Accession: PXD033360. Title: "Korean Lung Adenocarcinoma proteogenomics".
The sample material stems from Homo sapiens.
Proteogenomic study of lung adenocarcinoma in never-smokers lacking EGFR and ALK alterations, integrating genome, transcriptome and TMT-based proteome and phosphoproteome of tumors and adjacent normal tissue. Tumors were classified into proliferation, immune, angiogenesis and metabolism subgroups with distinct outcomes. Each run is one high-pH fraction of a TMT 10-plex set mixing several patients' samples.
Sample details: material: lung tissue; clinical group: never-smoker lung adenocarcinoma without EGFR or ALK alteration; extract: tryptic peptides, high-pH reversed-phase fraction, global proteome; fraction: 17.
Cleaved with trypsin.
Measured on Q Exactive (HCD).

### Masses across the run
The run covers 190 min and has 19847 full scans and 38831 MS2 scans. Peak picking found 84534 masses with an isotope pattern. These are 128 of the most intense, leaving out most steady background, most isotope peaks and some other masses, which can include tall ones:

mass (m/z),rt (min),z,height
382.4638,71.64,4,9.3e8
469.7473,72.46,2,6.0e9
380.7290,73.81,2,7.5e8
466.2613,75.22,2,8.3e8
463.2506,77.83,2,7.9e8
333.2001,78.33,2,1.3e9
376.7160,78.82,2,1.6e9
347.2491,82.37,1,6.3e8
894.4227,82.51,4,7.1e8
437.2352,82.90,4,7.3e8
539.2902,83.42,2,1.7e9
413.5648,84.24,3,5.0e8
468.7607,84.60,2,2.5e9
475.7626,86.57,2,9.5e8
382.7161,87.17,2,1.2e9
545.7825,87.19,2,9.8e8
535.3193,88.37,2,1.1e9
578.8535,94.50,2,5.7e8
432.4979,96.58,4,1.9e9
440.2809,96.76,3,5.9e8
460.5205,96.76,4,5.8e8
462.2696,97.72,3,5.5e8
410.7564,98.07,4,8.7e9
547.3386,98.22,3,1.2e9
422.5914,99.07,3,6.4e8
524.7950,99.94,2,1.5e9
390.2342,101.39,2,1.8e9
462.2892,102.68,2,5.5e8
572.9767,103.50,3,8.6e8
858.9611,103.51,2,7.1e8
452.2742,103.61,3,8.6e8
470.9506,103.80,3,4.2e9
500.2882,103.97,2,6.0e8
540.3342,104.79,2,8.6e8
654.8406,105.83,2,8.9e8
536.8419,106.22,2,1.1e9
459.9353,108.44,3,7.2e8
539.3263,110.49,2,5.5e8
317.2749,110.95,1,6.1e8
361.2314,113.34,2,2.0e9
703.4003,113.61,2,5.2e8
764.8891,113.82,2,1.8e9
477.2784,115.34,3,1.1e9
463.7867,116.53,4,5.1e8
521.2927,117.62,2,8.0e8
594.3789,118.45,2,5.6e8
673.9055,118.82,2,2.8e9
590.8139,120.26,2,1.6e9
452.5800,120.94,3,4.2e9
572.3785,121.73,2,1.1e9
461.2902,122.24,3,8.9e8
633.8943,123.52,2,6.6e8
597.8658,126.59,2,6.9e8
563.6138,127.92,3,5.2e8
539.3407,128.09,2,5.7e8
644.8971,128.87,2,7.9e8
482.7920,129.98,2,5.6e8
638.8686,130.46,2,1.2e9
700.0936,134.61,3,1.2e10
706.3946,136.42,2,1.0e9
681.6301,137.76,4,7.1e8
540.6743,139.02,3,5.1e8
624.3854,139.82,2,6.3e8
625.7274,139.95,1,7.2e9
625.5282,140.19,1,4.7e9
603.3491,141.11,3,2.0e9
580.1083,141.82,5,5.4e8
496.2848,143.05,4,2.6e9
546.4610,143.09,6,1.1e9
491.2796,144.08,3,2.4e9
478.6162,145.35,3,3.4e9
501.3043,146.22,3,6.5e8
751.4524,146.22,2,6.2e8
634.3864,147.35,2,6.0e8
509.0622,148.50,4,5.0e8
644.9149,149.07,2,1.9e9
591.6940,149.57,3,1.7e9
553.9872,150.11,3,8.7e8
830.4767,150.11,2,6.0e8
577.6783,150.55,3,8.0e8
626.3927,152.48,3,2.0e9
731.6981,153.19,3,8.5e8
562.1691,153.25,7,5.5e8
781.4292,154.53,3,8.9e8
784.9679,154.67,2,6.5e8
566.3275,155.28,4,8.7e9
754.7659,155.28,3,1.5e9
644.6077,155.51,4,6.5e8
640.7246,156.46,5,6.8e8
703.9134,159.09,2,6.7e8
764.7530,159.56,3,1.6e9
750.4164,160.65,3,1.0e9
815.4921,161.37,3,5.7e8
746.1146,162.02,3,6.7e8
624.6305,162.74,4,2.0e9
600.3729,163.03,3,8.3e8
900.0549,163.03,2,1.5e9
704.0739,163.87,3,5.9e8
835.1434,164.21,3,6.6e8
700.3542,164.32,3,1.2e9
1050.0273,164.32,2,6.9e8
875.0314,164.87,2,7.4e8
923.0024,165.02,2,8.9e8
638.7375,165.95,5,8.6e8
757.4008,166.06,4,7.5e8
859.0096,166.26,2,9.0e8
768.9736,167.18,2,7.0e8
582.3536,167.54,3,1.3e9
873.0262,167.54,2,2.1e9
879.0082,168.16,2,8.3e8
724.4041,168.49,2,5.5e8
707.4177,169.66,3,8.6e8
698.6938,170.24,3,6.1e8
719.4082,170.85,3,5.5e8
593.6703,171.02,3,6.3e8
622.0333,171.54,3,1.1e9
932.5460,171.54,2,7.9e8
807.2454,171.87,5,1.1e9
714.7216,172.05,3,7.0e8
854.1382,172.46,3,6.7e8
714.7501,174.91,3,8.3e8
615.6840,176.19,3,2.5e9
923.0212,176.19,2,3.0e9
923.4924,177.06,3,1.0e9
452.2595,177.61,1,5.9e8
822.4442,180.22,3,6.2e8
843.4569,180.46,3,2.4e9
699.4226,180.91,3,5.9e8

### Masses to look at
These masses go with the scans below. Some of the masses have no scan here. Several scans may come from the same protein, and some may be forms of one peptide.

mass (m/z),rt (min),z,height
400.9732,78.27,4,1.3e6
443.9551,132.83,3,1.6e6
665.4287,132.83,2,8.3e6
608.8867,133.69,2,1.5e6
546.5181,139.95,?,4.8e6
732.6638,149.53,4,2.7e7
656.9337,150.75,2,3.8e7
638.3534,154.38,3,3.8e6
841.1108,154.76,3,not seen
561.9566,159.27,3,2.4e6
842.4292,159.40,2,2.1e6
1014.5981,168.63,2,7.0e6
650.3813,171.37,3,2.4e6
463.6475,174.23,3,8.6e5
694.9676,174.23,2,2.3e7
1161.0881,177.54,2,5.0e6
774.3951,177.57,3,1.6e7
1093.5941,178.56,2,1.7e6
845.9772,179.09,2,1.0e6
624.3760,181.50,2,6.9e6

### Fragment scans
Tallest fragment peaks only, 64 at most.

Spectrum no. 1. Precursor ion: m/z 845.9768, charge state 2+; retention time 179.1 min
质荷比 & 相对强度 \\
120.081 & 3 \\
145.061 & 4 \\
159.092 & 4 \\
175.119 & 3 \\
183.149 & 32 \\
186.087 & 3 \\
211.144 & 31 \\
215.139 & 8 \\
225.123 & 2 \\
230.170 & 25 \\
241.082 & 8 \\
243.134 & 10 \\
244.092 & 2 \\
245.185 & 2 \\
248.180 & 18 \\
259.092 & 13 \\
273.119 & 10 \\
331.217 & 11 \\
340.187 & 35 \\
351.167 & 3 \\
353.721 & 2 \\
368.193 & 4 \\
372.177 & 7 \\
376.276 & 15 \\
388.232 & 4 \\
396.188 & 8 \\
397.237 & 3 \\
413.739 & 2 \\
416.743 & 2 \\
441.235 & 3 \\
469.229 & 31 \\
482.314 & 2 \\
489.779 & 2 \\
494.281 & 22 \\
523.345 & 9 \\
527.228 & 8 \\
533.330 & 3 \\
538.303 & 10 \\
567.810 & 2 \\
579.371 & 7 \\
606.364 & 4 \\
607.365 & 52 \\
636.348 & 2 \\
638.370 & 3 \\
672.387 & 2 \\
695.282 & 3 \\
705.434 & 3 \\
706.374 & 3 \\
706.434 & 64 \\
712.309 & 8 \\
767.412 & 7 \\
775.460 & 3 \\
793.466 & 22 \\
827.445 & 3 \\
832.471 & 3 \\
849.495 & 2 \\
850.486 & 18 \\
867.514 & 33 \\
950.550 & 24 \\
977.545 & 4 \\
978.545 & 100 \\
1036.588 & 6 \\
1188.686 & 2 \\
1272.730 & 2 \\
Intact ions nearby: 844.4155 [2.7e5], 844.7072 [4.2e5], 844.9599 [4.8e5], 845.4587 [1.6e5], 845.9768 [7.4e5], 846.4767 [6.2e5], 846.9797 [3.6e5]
Fragment annotation: 245.185 -> y2+ +II | 331.217 -> b1+ +[TMT6plex]-T | 494.281 -> b2+ +Y | 607.365 -> b3+ +L | 706.434 -> b4+ +V | 793.466 -> b5+ +S | 850.486 -> b6+ +G | 978.545 -> b7+ +Q | 1188.686 -> b9+ +PL | 775.460 -> b5-H2O+ | 832.471 -> b6-H2O+ | 579.371 -> a3+ | 950.550 -> a7+ | 145.061 -> SG internal | 183.149 -> PL-CO internal | 186.087 -> GQ internal | 211.144 -> PL internal | 215.139 -> LE-CO internal | 225.123 -> LE-H2O internal | 241.082 -> EE-H2O internal | 243.134 -> LE internal | 259.092 -> EE internal | 273.119 -> SGQ internal | 340.187 -> PLE internal | 372.177 -> LEE internal | 469.229 -> PLEE internal | 230.170 -> intact tag
Proposed sequence: [TMT6plex]-TYLVSGQPLEEII
Estimated confidence: 0.99
Runners-up: none

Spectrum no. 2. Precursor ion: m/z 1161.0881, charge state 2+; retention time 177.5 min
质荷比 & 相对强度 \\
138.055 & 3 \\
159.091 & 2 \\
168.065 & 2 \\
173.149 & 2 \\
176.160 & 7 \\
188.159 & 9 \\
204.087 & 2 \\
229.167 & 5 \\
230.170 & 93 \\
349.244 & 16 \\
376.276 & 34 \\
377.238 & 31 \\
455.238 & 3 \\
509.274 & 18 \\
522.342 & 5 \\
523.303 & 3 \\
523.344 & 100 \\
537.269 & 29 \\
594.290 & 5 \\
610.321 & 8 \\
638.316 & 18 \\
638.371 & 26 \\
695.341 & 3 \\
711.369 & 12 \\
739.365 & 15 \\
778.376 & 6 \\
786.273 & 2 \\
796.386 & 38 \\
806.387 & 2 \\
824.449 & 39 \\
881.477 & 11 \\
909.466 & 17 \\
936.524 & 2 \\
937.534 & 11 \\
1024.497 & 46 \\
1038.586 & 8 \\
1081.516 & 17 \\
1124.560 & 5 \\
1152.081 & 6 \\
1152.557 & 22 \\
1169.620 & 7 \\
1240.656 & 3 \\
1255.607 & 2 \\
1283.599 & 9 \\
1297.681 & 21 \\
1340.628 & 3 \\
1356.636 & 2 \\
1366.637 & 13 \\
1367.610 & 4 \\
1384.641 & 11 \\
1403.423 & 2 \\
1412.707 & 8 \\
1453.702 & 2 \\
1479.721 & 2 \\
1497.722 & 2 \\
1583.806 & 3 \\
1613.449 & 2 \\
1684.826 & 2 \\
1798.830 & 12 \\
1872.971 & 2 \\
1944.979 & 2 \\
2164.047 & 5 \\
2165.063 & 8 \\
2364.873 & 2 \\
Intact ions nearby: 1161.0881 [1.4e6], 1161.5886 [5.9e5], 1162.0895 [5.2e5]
Fragment annotation: 376.276 -> y1+ +K[TMT6plex] | 523.344 -> y2+ +F | 638.371 -> y3+ +D | 824.449 -> y4+ +W | 937.534 -> y5+ +I | 1038.586 -> y6+ +T | 1169.620 -> y7+ +M | 1240.656 -> y8+ +A | 1297.681 -> y9+ +G | 1412.707 -> y10+ +D | 377.238 -> b1+ +[TMT6plex]-F | 537.269 -> b2+ +C[Carbamidomethyl] | 638.316 -> b3+ +T | 739.365 -> b4+ +T | 796.386 -> b5+ +G | 909.466 -> b6+ +I | 1024.497 -> b7+ +D | 1081.516 -> b8+ +G | 1152.557 -> b9+ +A | 1283.599 -> b10+ +M | 1384.641 -> b11+ +T | 1497.722 -> b12+ +I | 1798.830 -> b14+ +WD | 778.376 -> b5-H2O+ | 1366.637 -> b11-H2O+ | 1479.721 -> b12-H2O+ | 349.244 -> a1+ | 509.274 -> a2+ | 610.321 -> a3+ | 711.369 -> a4+ | 881.477 -> a6+ | 1124.560 -> a9+ | 1255.607 -> a10+ | 1152.081 -> precursor-H2O++ | 159.091 -> imm W | 230.170 -> intact tag
Proposed sequence: [TMT6plex]-FC[Carbamidomethyl]TTGIDGAMTIWDFK[TMT6plex]
Estimated confidence: 0.99
Runners-up: none

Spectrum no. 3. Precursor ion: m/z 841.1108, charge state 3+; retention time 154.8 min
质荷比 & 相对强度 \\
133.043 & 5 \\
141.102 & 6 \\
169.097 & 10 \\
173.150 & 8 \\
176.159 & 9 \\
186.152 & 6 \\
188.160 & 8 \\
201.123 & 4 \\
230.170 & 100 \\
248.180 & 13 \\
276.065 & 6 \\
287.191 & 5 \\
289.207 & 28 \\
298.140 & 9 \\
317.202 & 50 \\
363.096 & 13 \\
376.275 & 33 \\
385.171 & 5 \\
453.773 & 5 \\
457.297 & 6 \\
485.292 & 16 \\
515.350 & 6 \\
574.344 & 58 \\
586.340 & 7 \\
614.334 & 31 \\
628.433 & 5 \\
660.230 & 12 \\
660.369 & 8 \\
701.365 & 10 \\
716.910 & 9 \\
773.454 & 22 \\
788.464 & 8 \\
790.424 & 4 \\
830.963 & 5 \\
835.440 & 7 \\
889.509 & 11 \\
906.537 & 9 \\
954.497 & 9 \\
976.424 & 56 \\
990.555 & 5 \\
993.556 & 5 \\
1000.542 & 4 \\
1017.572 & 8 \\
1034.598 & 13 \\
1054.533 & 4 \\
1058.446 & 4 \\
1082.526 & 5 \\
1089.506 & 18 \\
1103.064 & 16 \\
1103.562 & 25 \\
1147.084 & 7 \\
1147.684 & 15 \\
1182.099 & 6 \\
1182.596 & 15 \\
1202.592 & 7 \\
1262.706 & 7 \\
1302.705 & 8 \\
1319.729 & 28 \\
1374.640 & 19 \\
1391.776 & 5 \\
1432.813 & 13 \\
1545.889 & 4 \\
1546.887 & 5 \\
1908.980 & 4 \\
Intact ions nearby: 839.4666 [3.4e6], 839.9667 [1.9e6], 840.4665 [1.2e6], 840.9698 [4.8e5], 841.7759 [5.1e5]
Fragment annotation: 376.275 -> y1+ +K[TMT6plex] | 906.537 -> y5+ | 453.773 -> y5++ | 1034.598 -> y6+ +Q | 1147.684 -> y7+ +I | 574.344 -> y7++ | 1262.706 -> y8+ +D | 1319.729 -> y9+ +G | 660.369 -> y9++ | 1432.813 -> y10+ +L | 716.910 -> y10++ | 1545.889 -> y11+ +L | 773.454 -> y11++ | 830.963 -> y12++ +D | 954.497 -> y14++ +SC[Carbamidomethyl] | 1054.533 -> y16++ +AE | 1103.064 -> y17++ +P | 317.202 -> b1+ +[TMT6plex]-S | 485.292 -> b3+ +PA | 614.334 -> b4+ +E | 701.365 -> b5+ +S | 976.424 -> b7+ +C[Carbamidomethyl]D | 1089.506 -> b8+ +L | 1202.592 -> b9+ +L | 1374.640 -> b11+ +GD | 515.350 -> y2-NH3+ | 628.433 -> y3-NH3+ | 788.464 -> y4-NH3+ | 889.509 -> y5-NH3+ | 1017.572 -> y6-NH3+ | 1302.705 -> y9-NH3+ | 289.207 -> a1+ | 457.297 -> a3+ | 586.340 -> a4+ | 835.440 -> precursor-NH3+++ | 141.102 -> PA-CO internal | 169.097 -> PA internal | 276.065 -> C[Carbamidomethyl]D internal | 298.140 -> PAE internal | 363.096 -> SC[Carbamidomethyl]D internal | 385.171 -> PAES internal | 660.230 -> PAESC[Carbamidomethyl]D internal | 133.043 -> imm C(cam) | 230.170 -> intact tag | 1103.562 -> y17++ isotope | 1546.887 -> y11+ isotope
Proposed sequence: [TMT6plex]-SPAESC[Carbamidomethyl]DLLGDIQTC[Carbamidomethyl]IRK[TMT6plex]
Estimated confidence: 0.99
Runners-up: none

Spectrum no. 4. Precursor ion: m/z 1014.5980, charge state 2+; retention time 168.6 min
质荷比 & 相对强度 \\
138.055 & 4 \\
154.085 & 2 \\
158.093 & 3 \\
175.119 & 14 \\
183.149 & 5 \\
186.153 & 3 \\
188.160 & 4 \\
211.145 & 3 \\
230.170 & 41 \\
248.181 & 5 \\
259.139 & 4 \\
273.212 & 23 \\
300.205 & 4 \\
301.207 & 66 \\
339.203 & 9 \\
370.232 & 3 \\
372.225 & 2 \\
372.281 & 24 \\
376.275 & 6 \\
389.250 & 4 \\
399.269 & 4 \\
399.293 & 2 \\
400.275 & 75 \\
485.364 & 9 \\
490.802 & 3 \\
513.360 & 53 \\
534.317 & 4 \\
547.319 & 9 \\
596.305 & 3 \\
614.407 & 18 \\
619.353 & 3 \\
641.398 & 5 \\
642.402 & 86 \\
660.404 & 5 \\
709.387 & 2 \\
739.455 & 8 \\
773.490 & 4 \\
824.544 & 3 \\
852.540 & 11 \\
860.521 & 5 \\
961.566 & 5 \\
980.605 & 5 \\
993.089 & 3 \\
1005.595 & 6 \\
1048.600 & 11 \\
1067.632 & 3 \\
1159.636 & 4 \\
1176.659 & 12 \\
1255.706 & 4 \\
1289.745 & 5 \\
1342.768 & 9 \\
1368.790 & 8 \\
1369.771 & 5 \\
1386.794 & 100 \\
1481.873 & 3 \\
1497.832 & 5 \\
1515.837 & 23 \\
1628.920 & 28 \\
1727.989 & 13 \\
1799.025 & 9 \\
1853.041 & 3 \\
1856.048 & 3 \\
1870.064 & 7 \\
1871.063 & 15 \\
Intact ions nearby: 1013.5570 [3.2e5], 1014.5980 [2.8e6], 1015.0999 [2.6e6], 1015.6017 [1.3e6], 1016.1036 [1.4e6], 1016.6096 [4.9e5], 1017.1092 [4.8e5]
Fragment annotation: 175.119 -> y1+ +R | 389.250 -> y3+ +LT | 547.319 -> y5+ +GT | 660.404 -> y6+ +I | 773.490 -> y7+ +L | 860.521 -> y8+ +S | 961.566 -> y9+ +T | 1048.600 -> y10+ +S | 1176.659 -> y11+ +Q | 1289.745 -> y12+ +I | 1386.794 -> y13+ +P | 1515.837 -> y14+ +E | 1628.920 -> y15+ +L | 1727.989 -> y16+ +V | 301.207 -> b1+ +[TMT6plex]-A | 400.275 -> b2+ +V | 513.360 -> b3+ +L | 642.402 -> b4+ +E | 739.455 -> b5+ +P | 852.540 -> b6+ +I | 980.605 -> b7+ +Q | 1067.632 -> b8+ +S | 1255.706 -> b10+ +TS | 1368.790 -> b11+ +L | 1481.873 -> b12+ +I | 158.093 -> y1-NH3+ | 259.139 -> y2-NH3+ | 372.225 -> y3-NH3+ | 1159.636 -> y11-NH3+ | 1369.771 -> y13-NH3+ | 1497.832 -> y14-H2O+ | 273.212 -> a1+ | 372.281 -> a2+ | 485.364 -> a3+ | 614.407 -> a4+ | 824.544 -> a6+ | 1005.595 -> precursor-H2O++ | 183.149 -> PI-CO internal | 211.145 -> PI internal | 339.203 -> PIQ internal | 230.170 -> intact tag
Proposed sequence: [TMT6plex]-AVLEPIQSTSLIGTLTR
Estimated confidence: 0.99
Runners-up: none

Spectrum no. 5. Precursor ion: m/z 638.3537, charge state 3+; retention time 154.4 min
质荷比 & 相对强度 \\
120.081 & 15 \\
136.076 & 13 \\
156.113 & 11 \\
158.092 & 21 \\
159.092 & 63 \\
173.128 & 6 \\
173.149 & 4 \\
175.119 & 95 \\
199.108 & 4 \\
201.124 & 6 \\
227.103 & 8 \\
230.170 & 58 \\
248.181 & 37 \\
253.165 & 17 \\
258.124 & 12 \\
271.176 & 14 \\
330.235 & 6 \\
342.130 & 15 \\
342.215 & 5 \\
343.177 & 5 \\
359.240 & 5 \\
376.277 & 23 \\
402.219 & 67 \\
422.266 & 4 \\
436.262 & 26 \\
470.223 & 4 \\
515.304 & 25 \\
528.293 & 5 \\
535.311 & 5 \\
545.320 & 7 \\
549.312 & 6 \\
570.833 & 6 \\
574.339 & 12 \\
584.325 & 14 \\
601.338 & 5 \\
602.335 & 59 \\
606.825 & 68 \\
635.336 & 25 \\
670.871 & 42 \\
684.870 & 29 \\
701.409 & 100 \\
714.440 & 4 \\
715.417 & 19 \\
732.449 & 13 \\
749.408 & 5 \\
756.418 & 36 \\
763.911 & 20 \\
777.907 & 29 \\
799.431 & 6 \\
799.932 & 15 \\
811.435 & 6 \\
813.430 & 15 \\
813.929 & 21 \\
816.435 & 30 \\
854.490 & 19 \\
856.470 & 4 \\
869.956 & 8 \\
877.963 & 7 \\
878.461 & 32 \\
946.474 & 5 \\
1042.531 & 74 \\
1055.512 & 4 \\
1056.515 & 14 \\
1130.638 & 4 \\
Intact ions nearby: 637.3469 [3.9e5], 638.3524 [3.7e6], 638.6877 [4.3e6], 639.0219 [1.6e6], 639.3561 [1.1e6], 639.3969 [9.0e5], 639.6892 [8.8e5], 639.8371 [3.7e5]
Fragment annotation: 175.119 -> y1+ +R | 359.240 -> y3+ +AL | 545.320 -> y4+ +W | 701.409 -> y6+ +GV | 816.435 -> y7+ +D | 1042.531 -> y9+ +PE | 756.418 -> y13++ | 813.929 -> y14++ +D | 402.219 -> b2+ +[TMT6plex]-GD | 515.304 -> b3+ +L | 602.335 -> b4+ +S | 715.417 -> b5+ +L | 436.262 -> b6++ +R | 549.312 -> b8++ +PE | 606.825 -> b9++ +D | 635.336 -> b10++ +G | 684.870 -> b11++ +V | 777.907 -> b12++ +W | 813.430 -> b13++ +A | 158.092 -> y1-NH3+ | 271.176 -> y2-NH3+ | 342.215 -> y3-NH3+ | 528.293 -> y4-NH3+ | 584.325 -> b4-H2O+ | 854.490 -> b6-NH3+ | 574.339 -> a4+ | 173.128 -> LS-CO internal | 199.108 -> PE-CO internal | 201.124 -> LS internal | 227.103 -> PE internal | 258.124 -> WA internal | 342.130 -> PED internal | 343.177 -> GVW internal | 159.092 -> imm W | 230.170 -> intact tag
Proposed sequence: [TMT6plex]-GDLSLRPEDGVWALR
Estimated confidence: 0.99
Runners-up: none

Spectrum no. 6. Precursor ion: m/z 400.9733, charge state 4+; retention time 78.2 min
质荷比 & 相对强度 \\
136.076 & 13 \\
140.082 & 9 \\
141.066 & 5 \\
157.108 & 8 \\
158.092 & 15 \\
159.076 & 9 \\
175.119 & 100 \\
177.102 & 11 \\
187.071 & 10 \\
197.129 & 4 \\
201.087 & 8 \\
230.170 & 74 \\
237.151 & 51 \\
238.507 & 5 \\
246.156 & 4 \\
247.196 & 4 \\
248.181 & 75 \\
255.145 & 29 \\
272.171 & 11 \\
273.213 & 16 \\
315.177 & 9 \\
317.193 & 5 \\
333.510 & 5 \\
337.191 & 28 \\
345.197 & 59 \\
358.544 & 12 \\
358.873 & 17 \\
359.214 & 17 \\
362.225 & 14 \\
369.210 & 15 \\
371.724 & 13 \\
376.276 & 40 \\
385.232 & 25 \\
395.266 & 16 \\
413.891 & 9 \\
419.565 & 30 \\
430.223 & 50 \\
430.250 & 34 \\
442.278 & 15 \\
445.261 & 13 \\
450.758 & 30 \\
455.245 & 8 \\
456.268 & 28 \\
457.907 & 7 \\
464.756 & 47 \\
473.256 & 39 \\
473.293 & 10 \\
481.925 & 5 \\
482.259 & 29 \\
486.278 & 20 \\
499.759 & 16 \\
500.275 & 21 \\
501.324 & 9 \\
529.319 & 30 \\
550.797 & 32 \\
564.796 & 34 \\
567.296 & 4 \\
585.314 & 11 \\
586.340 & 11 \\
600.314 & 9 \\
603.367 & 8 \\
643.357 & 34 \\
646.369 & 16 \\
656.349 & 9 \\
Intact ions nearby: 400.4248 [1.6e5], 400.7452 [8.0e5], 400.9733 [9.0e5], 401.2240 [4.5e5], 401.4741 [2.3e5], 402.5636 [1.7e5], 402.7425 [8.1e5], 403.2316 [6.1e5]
Fragment annotation: none
Proposed sequence: no confident match

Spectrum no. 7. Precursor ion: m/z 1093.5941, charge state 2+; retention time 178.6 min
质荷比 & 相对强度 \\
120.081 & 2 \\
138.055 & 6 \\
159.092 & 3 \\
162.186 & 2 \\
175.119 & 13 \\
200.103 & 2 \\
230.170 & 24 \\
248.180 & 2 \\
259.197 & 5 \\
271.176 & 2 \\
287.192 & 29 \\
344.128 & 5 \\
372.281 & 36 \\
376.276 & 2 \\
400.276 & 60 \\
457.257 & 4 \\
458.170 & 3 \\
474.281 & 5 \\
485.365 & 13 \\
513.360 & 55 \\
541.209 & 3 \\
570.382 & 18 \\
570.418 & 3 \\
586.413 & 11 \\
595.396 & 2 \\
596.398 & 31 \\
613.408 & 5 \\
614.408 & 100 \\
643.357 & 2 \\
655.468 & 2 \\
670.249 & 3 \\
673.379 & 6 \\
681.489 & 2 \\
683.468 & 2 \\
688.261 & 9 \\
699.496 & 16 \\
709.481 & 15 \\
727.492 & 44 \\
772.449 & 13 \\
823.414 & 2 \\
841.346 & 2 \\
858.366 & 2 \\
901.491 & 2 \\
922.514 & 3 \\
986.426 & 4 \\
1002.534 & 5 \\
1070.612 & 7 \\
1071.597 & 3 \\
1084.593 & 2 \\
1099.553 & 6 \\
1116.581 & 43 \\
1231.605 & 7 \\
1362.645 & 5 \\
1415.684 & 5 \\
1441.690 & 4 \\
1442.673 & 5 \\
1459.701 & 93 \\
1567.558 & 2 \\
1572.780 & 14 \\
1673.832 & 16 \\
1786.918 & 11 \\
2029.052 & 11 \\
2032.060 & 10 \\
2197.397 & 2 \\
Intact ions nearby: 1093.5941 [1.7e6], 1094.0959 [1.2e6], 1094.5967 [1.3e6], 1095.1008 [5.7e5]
Fragment annotation: 175.119 -> y1+ +R | 474.281 -> y3+ +WL | 673.379 -> y5+ +AQ | 772.449 -> y6+ +V | 901.491 -> y7+ +E | 1002.534 -> y8+ +T | 1116.581 -> y9+ +N | 1231.605 -> y10+ +D | 1362.645 -> y11+ +M | 1459.701 -> y12+ +P | 1572.780 -> y13+ +I | 1673.832 -> y14+ +T | 1786.918 -> y15+ +L | 287.192 -> b1+ +[TMT6plex]-G | 400.276 -> b2+ +L | 513.360 -> b3+ +L | 614.408 -> b4+ +T | 727.492 -> b5+ +I | 1070.612 -> b8+ +PMD | 271.176 -> y2-NH3+ | 457.257 -> y3-NH3+ | 1099.553 -> y9-NH3+ | 1441.690 -> y12-H2O+ | 1442.673 -> y12-NH3+ | 596.398 -> b4-H2O+ | 709.481 -> b5-H2O+ | 259.197 -> a1+ | 372.281 -> a2+ | 485.365 -> a3+ | 586.413 -> a4+ | 699.496 -> a5+ | 1084.593 -> precursor-H2O++ | 200.103 -> AQ internal | 344.128 -> PMD internal | 458.170 -> PMDN internal | 688.261 -> PMDNTE internal | 159.092 -> imm W | 230.170 -> intact tag
Proposed sequence: [TMT6plex]-GLLTIPMDNTEVAQWLR
Estimated confidence: 0.99
Runners-up: none

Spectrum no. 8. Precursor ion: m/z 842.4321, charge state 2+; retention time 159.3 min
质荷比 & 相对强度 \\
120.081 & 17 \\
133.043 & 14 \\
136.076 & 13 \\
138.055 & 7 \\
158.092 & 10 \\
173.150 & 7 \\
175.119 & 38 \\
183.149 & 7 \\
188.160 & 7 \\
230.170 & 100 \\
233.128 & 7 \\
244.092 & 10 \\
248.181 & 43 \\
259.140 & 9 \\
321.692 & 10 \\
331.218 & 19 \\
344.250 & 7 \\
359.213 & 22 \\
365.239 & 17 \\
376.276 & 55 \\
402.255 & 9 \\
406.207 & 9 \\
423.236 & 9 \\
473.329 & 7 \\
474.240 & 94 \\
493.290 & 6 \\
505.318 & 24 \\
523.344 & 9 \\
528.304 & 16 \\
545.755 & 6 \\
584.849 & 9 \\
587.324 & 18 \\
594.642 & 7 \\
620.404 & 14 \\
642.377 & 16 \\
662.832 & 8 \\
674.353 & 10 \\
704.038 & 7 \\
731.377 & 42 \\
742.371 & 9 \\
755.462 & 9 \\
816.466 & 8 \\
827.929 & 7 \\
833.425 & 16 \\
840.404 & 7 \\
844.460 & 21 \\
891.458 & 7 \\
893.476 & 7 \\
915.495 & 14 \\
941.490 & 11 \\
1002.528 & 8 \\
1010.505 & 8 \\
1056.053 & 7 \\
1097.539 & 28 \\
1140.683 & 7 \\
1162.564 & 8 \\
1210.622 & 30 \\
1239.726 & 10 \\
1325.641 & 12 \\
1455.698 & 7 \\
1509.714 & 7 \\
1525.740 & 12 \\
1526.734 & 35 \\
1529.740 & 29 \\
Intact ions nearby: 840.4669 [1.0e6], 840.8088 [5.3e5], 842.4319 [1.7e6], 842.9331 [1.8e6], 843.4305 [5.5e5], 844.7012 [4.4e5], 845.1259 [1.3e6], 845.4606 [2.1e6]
Fragment annotation: 175.119 -> y1+ +R | 423.236 -> y3+ +FT | 840.404 -> y7+ | 1010.505 -> y9+ +GI | 1097.539 -> y10+ +S | 1210.622 -> y11+ +I | 1325.641 -> y12+ +D | 359.213 -> b1+ +[TMT6plex]-E | 474.240 -> b2+ +D | 587.324 -> b3+ +I | 674.353 -> b4+ +S | 731.377 -> b5+ +G | 844.460 -> b6+ +I | 915.495 -> b7+ +A | 1002.528 -> b8+ +S | 1162.564 -> b9+ +C[Carbamidomethyl] | 158.092 -> y1-NH3+ | 259.140 -> y2-NH3+ | 406.207 -> y3-NH3+ | 331.218 -> a1+ | 816.466 -> a6+ | 833.425 -> precursor-H2O++ | 120.081 -> imm F | 133.043 -> imm C(cam) | 230.170 -> intact tag
Proposed sequence: [TMT6plex]-EDISGIASC[Carbamidomethyl]VFTR
Estimated confidence: 0.99
Runners-up: none

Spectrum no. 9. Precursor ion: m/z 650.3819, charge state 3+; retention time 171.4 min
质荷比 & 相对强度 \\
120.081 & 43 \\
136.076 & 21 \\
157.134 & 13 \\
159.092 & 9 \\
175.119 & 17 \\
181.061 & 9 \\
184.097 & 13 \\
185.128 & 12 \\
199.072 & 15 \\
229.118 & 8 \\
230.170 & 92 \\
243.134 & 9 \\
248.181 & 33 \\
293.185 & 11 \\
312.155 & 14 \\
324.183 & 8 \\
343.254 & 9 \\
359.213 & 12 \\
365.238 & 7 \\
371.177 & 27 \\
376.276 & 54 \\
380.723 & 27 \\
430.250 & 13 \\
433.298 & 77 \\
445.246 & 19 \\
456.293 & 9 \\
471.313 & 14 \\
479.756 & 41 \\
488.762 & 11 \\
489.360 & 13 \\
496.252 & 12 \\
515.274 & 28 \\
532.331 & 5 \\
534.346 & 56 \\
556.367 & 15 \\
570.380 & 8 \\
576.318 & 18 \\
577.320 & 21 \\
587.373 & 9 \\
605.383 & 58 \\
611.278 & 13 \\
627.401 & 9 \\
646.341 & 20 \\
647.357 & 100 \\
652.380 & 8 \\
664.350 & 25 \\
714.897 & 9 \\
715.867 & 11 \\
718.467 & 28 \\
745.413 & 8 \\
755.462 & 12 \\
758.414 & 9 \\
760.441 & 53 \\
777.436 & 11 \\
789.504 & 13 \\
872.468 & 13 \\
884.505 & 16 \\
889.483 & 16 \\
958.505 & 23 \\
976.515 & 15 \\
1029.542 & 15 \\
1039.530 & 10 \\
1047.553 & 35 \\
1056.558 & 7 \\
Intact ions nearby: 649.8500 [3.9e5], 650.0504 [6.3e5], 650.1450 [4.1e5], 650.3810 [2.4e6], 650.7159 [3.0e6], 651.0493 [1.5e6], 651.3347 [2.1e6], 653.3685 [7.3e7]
Fragment annotation: 376.276 -> y1+ +K[TMT6plex] | 433.298 -> y2+ +G | 534.346 -> y3+ +T | 605.383 -> y4+ +A | 718.467 -> y5+ +I | 789.504 -> y6+ +A | 576.318 -> b4+ | 647.357 -> b5+ +A | 760.441 -> b6+ +L | 889.483 -> b7+ +E | 976.515 -> b8+ +S | 1047.553 -> b9+ +A | 587.373 -> y4-H2O+ | 958.505 -> b8-H2O+ | 1029.542 -> b9-H2O+ | 157.134 -> AL-CO internal | 185.128 -> AL internal | 243.134 -> LE internal | 230.170 -> intact tag
Proposed sequence: [TMT6plex]-STTGALESAIAIATGK[TMT6plex]
Estimated confidence: 0.99
Runners-up: none

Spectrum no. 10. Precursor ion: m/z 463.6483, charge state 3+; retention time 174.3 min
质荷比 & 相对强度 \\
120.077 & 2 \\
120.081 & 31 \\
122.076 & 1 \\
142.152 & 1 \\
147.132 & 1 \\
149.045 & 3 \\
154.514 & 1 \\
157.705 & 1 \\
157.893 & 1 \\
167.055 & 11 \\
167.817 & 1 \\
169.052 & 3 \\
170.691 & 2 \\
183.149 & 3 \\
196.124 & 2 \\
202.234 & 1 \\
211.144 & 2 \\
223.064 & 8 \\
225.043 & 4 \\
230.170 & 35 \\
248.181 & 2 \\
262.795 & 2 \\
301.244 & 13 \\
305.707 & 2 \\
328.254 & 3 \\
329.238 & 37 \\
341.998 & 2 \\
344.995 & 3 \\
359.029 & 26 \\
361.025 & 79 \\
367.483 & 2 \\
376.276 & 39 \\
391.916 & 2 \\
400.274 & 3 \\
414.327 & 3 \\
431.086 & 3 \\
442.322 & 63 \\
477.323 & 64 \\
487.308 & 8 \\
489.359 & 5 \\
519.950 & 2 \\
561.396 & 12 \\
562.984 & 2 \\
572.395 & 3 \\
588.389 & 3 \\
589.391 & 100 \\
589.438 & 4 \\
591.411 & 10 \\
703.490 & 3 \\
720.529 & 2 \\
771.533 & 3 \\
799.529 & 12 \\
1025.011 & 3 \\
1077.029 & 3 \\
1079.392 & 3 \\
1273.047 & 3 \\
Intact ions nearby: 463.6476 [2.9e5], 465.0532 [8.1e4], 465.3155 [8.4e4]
Fragment annotation: 376.276 -> y1+ +K[TMT6plex] | 477.323 -> y2+ +T | 703.490 -> y4+ +LL | 329.238 -> b1+ +[TMT6plex]-V | 442.322 -> b2+ +L | 589.391 -> b3+ +F | 799.529 -> b5+ +PL | 572.395 -> y3-H2O+ | 301.244 -> a1+ | 414.327 -> a2+ | 561.396 -> a3+ | 771.533 -> a5+ | 183.149 -> PL-CO internal | 211.144 -> PL internal | 120.081 -> imm F | 230.170 -> intact tag
Proposed sequence: [TMT6plex]-VLFPLLTK[TMT6plex]
Estimated confidence: 0.99
Runners-up: none

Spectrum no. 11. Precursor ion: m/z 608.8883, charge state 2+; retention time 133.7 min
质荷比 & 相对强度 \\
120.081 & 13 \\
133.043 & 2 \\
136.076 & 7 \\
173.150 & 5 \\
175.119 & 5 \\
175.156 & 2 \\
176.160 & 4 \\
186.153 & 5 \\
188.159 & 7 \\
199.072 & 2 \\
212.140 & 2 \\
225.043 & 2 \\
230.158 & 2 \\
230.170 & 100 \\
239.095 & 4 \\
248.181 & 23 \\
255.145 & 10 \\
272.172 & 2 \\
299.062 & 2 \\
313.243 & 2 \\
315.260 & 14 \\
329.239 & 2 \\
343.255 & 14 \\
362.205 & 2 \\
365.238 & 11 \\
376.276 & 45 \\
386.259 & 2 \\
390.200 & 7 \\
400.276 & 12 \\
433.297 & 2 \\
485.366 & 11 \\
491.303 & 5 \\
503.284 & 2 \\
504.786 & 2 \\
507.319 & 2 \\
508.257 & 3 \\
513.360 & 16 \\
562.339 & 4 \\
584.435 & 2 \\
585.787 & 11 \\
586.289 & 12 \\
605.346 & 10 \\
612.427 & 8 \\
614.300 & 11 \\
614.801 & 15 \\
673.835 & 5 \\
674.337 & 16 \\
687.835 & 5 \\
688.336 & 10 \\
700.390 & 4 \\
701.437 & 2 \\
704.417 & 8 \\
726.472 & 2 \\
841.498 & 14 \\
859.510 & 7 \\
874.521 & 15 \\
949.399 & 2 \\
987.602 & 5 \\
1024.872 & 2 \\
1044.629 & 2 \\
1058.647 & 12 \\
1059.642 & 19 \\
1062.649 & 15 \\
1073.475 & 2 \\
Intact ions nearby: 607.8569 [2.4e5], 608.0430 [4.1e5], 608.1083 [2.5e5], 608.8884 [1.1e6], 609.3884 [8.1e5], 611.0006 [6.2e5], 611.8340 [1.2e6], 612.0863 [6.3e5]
Fragment annotation: 376.276 -> y1+ +K[TMT6plex] | 491.303 -> y2+ +D | 605.346 -> y3+ +N | 704.417 -> y4+ +V | 874.521 -> y6+ +GL | 343.255 -> b1+ +[TMT6plex]-L | 400.276 -> b2+ +G | 513.360 -> b3+ +L | 612.427 -> b4+ +V | 726.472 -> b5+ +N | 841.498 -> b6+ +D | 315.260 -> a1+ | 485.366 -> a3+ | 584.435 -> a4+ | 230.170 -> intact tag
Proposed sequence: [TMT6plex]-LGLVNDK[TMT6plex]
Estimated confidence: 0.99
Runners-up: none

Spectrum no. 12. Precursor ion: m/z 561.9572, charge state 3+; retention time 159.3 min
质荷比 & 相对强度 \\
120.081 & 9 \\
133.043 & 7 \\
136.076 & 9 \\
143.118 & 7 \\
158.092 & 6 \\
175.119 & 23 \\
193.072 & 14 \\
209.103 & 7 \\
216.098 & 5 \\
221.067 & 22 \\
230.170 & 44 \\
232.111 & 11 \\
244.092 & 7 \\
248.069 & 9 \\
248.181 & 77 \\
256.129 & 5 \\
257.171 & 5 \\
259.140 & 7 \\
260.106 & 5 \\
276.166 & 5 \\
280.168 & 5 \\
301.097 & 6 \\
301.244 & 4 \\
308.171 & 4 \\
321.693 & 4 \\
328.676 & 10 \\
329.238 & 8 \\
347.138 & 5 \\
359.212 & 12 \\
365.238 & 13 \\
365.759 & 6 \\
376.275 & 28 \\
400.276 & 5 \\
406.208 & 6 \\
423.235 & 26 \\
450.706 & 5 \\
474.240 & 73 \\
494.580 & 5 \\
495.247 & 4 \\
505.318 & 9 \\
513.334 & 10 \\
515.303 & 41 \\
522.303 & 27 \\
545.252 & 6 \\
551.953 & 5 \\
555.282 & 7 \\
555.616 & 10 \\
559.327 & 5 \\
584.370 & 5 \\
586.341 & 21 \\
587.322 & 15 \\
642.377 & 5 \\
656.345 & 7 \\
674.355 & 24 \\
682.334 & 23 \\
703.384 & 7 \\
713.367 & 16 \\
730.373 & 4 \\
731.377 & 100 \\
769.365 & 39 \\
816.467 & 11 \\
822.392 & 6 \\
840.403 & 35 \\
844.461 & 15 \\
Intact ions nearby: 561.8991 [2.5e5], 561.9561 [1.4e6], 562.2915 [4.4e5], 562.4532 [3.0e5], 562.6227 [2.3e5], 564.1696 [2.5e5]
The same neutral mass as scan 8, in a different charge state and at about the same time. The peaks in common include that scan's b2+, b3+, b4+, b5+, b6+, y1+, y3+ and y7+.
Fragment annotation: 175.119 -> y1+ +R | 276.166 -> y2+ +T | 423.235 -> y3+ +F | 522.303 -> y4+ +V | 682.334 -> y5+ +C[Carbamidomethyl] | 769.365 -> y6+ +S | 840.403 -> y7+ +A | 359.212 -> b1+ +[TMT6plex]-E | 474.240 -> b2+ +D | 587.322 -> b3+ +I | 674.355 -> b4+ +S | 731.377 -> b5+ +G | 844.461 -> b6+ +I | 158.092 -> y1-NH3+ | 259.140 -> y2-NH3+ | 406.208 -> y3-NH3+ | 822.392 -> y7-H2O+ | 656.345 -> b4-H2O+ | 713.367 -> b5-H2O+ | 559.327 -> a3+ | 703.384 -> a5+ | 816.467 -> a6+ | 232.111 -> C[Carbamidomethyl]V-CO internal | 248.069 -> SC[Carbamidomethyl] internal | 260.106 -> C[Carbamidomethyl]V internal | 347.138 -> SC[Carbamidomethyl]V internal | 120.081 -> imm F | 133.043 -> imm C(cam) | 230.170 -> intact tag
Proposed sequence: [TMT6plex]-EDISGIASC[Carbamidomethyl]VFTR
Estimated confidence: 0.99
Runners-up: none

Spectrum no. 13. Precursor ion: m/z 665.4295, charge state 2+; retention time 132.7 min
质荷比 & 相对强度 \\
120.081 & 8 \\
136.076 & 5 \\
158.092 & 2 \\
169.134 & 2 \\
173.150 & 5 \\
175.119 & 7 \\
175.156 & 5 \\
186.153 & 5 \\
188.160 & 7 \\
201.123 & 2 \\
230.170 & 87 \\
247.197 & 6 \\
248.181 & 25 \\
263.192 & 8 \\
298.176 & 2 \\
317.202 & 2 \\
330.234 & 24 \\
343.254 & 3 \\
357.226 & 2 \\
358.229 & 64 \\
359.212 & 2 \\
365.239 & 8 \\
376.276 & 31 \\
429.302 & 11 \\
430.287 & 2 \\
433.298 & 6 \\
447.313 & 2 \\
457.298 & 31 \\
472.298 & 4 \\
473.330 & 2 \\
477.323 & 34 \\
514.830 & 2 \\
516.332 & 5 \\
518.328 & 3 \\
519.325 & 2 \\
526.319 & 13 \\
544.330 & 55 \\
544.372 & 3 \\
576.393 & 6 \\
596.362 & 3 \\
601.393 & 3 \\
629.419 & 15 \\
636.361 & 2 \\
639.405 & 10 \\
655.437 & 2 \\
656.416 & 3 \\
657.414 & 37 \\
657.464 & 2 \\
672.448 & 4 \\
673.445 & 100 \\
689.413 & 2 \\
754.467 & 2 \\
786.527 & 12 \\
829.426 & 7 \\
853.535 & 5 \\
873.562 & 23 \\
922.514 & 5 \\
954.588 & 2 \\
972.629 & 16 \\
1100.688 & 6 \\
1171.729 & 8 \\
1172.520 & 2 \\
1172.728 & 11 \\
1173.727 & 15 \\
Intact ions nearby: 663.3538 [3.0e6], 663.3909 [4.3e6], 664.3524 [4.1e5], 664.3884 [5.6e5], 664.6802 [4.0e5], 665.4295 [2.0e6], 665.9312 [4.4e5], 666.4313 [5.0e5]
Fragment annotation: 376.276 -> y1+ +K[TMT6plex] | 477.323 -> y2+ +T | 576.393 -> y3+ +V | 673.445 -> y4+ +P | 786.527 -> y5+ +L | 873.562 -> y6+ +S | 972.629 -> y7+ +V | 358.229 -> b1+ +[TMT6plex]-Q | 457.298 -> b2+ +V | 544.330 -> b3+ +S | 657.414 -> b4+ +L | 754.467 -> b5+ +P | 853.535 -> b6+ +V | 954.588 -> b7+ +T | 655.437 -> y4-H2O+ | 526.319 -> b3-H2O+ | 639.405 -> b4-H2O+ | 330.234 -> a1+ | 429.302 -> a2+ | 516.332 -> a3+ | 629.419 -> a4+ | 201.123 -> SL internal | 298.176 -> SLP internal | 230.170 -> intact tag
Proposed sequence: [TMT6plex]-QVSLPVTK[TMT6plex]
Estimated confidence: 0.99
Runners-up: none

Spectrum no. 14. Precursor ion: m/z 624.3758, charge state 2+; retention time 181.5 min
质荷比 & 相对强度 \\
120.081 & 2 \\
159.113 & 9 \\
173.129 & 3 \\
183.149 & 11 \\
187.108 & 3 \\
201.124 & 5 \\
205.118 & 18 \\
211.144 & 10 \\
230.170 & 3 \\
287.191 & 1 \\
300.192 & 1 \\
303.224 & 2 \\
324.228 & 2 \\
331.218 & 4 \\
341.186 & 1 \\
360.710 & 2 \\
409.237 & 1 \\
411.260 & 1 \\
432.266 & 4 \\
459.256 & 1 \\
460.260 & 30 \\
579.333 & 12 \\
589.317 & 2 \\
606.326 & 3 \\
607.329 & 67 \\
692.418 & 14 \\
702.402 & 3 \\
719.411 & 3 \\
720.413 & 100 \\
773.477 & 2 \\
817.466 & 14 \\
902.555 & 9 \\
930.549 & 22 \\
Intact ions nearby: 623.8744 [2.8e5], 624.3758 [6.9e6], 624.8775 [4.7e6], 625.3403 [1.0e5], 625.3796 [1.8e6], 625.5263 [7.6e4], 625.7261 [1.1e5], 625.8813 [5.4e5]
Fragment annotation: 205.118 -> y2+ +SV | 331.218 -> b1+ +[TMT6plex]-T | 460.260 -> b2+ +E | 607.329 -> b3+ +F | 720.413 -> b4+ +L | 817.466 -> b5+ +P | 930.549 -> b6+ +L | 187.108 -> y2-H2O+ | 300.192 -> y3-H2O+ | 589.317 -> b3-H2O+ | 702.402 -> b4-H2O+ | 303.224 -> a1+ | 432.266 -> a2+ | 579.333 -> a3+ | 692.418 -> a4+ | 902.555 -> a6+ | 173.129 -> LS-CO internal | 183.149 -> LP-CO internal | 201.124 -> LS internal | 211.144 -> LP internal | 324.228 -> LPL internal | 411.260 -> PLLS internal | 120.081 -> imm F | 230.170 -> intact tag
Proposed sequence: [TMT6plex]-TEFLPLLSV
Estimated confidence: 0.99
Runners-up: none

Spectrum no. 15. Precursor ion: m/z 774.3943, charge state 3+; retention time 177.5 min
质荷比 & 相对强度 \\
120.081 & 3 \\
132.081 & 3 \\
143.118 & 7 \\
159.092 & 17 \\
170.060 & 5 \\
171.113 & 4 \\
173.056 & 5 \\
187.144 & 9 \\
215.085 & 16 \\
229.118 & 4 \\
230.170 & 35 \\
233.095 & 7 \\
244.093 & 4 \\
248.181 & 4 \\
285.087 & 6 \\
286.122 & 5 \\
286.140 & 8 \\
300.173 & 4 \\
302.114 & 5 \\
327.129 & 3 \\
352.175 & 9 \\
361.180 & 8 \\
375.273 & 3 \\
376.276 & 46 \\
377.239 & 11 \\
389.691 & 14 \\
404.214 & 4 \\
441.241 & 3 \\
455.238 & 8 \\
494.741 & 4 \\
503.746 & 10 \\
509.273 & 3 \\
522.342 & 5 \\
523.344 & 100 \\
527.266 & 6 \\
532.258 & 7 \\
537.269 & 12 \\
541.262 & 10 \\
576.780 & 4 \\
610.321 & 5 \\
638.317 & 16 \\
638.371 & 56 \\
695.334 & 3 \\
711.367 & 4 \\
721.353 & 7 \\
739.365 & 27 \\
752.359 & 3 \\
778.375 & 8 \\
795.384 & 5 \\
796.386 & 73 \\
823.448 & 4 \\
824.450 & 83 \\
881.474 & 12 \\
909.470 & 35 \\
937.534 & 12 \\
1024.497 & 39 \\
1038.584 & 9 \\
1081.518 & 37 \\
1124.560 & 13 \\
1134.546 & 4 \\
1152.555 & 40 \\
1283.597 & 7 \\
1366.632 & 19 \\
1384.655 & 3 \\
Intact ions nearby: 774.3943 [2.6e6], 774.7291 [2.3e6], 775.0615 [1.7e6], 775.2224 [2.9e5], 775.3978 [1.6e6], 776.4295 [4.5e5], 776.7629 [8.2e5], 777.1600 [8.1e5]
Same neutral mass as scan 2, in a different charge state and at about the same time. Shared peaks include that scan's b10+, b11+, y1+, y2+, y3+, y4+, y5+ and y6+.
Fragment annotation: 376.276 -> y1+ +K[TMT6plex] | 523.344 -> y2+ +F | 638.371 -> y3+ +D | 824.450 -> y4+ +W | 937.534 -> y5+ +I | 1038.584 -> y6+ +T | 377.239 -> b1+ +[TMT6plex]-F | 537.269 -> b2+ +C[Carbamidomethyl] | 638.317 -> b3+ +T | 739.365 -> b4+ +T | 796.386 -> b5+ +G | 909.470 -> b6+ +I | 1024.497 -> b7+ +D | 1081.518 -> b8+ +G | 1152.555 -> b9+ +A | 1283.597 -> b10+ +M | 1384.655 -> b11+ +T | 404.214 -> y4-NH3++ | 721.353 -> b4-H2O+ | 778.375 -> b5-H2O+ | 1134.546 -> b9-H2O+ | 1366.632 -> b11-H2O+ | 509.273 -> a2+ | 610.321 -> a3+ | 711.367 -> a4+ | 881.474 -> a6+ | 1124.560 -> a9+ | 143.118 -> GI-CO internal | 171.113 -> GI internal | 173.056 -> DG internal | 215.085 -> MT-H2O internal | 229.118 -> ID internal | 233.095 -> MT internal | 244.093 -> DGA internal | 286.140 -> GID internal | 300.173 -> IW internal | 302.114 -> WD internal | 532.258 -> MTIW internal | 120.081 -> imm F | 159.092 -> imm W | 230.170 -> intact tag
Proposed sequence: [TMT6plex]-FC[Carbamidomethyl]TTGIDGAMTIWDFK[TMT6plex]
Estimated confidence: 0.99
Runners-up: none

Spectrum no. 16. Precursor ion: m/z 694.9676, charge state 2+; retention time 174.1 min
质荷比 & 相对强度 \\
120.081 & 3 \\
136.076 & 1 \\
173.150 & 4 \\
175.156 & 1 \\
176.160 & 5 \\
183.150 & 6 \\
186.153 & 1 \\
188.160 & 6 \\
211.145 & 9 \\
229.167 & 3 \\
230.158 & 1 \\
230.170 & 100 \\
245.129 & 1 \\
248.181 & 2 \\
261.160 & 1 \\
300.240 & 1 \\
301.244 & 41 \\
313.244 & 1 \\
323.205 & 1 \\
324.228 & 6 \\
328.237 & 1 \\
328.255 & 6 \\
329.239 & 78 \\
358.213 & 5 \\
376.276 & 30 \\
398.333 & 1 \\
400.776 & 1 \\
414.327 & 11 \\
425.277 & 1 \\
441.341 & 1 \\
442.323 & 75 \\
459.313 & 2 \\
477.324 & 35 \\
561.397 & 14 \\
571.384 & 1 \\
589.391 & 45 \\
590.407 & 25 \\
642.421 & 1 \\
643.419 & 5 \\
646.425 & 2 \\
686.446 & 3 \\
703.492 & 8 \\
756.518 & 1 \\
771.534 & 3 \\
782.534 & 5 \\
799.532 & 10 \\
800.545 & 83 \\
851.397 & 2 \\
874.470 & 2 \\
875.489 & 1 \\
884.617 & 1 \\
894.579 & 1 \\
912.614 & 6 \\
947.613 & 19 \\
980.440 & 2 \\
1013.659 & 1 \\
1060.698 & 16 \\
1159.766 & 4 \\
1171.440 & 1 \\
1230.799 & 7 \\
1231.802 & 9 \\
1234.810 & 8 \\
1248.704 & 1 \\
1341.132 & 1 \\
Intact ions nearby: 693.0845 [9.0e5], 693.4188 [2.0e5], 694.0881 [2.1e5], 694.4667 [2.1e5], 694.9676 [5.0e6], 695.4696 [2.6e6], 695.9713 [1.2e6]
Same neutral mass as scan 10, at another charge and at about the same time. Shared peaks include scan 10's b1+, b2+, b3+, b5+, y1+, y2+ and y4+.
Fragment annotation: 376.276 -> y1+ +K[TMT6plex] | 477.324 -> y2+ +T | 590.407 -> y3+ +L | 703.492 -> y4+ +L | 800.545 -> y5+ +P | 400.776 -> y5++ | 947.613 -> y6+ +F | 1060.698 -> y7+ +L | 329.239 -> b1+ +[TMT6plex]-V | 442.323 -> b2+ +L | 589.391 -> b3+ +F | 686.446 -> b4+ +P | 799.532 -> b5+ +L | 912.614 -> b6+ +L | 1013.659 -> b7+ +T | 459.313 -> y2-H2O+ | 782.534 -> y5-H2O+ | 571.384 -> b3-H2O+ | 301.244 -> a1+ | 414.327 -> a2+ | 561.397 -> a3+ | 771.534 -> a5+ | 884.617 -> a6+ | 183.150 -> PL-CO internal | 211.145 -> PL internal | 245.129 -> FP internal | 261.160 -> LF internal | 324.228 -> PLL internal | 358.213 -> LFP internal | 425.277 -> PLLT internal | 120.081 -> imm F | 230.170 -> intact tag
Proposed sequence: [TMT6plex]-VLFPLLTK[TMT6plex]
Estimated confidence: 0.99
Runners-up: none

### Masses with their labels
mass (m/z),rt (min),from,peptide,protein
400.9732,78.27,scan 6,unassigned,-
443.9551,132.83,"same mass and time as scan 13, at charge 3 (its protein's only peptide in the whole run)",[TMT6plex]-QVSLPVTK[TMT6plex],DAB2 (rests on one peptide)
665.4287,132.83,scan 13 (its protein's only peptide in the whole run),[TMT6plex]-QVSLPVTK[TMT6plex],DAB2 (rests on one peptide)
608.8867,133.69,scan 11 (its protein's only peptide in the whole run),[TMT6plex]-LGLVNDK[TMT6plex],UPF2 (rests on one peptide)
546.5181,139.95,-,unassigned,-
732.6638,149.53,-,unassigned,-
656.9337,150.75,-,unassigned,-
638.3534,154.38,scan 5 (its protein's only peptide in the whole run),[TMT6plex]-GDLSLRPEDGVWALR,TRIM26 (rests on one peptide)
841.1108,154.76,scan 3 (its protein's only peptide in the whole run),[TMT6plex]-SPAESC[Carbamidomethyl]DLLGDIQTC[Carbamidomethyl]IRK[TMT6plex],MYBBP1A (rests on one peptide)
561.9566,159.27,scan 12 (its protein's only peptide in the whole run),[TMT6plex]-EDISGIASC[Carbamidomethyl]VFTR,LLGL1 (rests on one peptide)
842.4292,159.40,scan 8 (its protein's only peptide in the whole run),[TMT6plex]-EDISGIASC[Carbamidomethyl]VFTR,LLGL1 (rests on one peptide)
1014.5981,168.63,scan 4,[TMT6plex]-AVLEPIQSTSLIGTLTR,PPP1R21
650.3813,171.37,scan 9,[TMT6plex]-STTGALESAIAIATGK[TMT6plex],CTSH
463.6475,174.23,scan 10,[TMT6plex]-VLFPLLTK[TMT6plex],GBF1
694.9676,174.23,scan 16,[TMT6plex]-VLFPLLTK[TMT6plex],GBF1
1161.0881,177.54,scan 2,[TMT6plex]-FC[Carbamidomethyl]TTGIDGAMTIWDFK[TMT6plex],ARPC1A
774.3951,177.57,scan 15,[TMT6plex]-FC[Carbamidomethyl]TTGIDGAMTIWDFK[TMT6plex],ARPC1A
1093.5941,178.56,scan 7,[TMT6plex]-GLLTIPMDNTEVAQWLR,GBF1
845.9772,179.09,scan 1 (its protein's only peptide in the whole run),[TMT6plex]-TYLVSGQPLEEII,PTGES2 (rests on one peptide)
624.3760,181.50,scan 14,[TMT6plex]-TEFLPLLSV,ARPC1A

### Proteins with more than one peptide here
- Scans 2, 14 and 15: 2 peptides of Actin-related protein 2/3 complex subunit 1A (ARPC1A, Q92747). These scans cover residues 244-252 and 343-358 of its 370 residues.
- Scans 7, 10 and 16: 2 peptides of Golgi-specific brefeldin A-resistance guanine nucleotide exchange factor 1 (GBF1, Q92538). These scans cover residues 726-742 and 1593-1600 of its 1860 residues.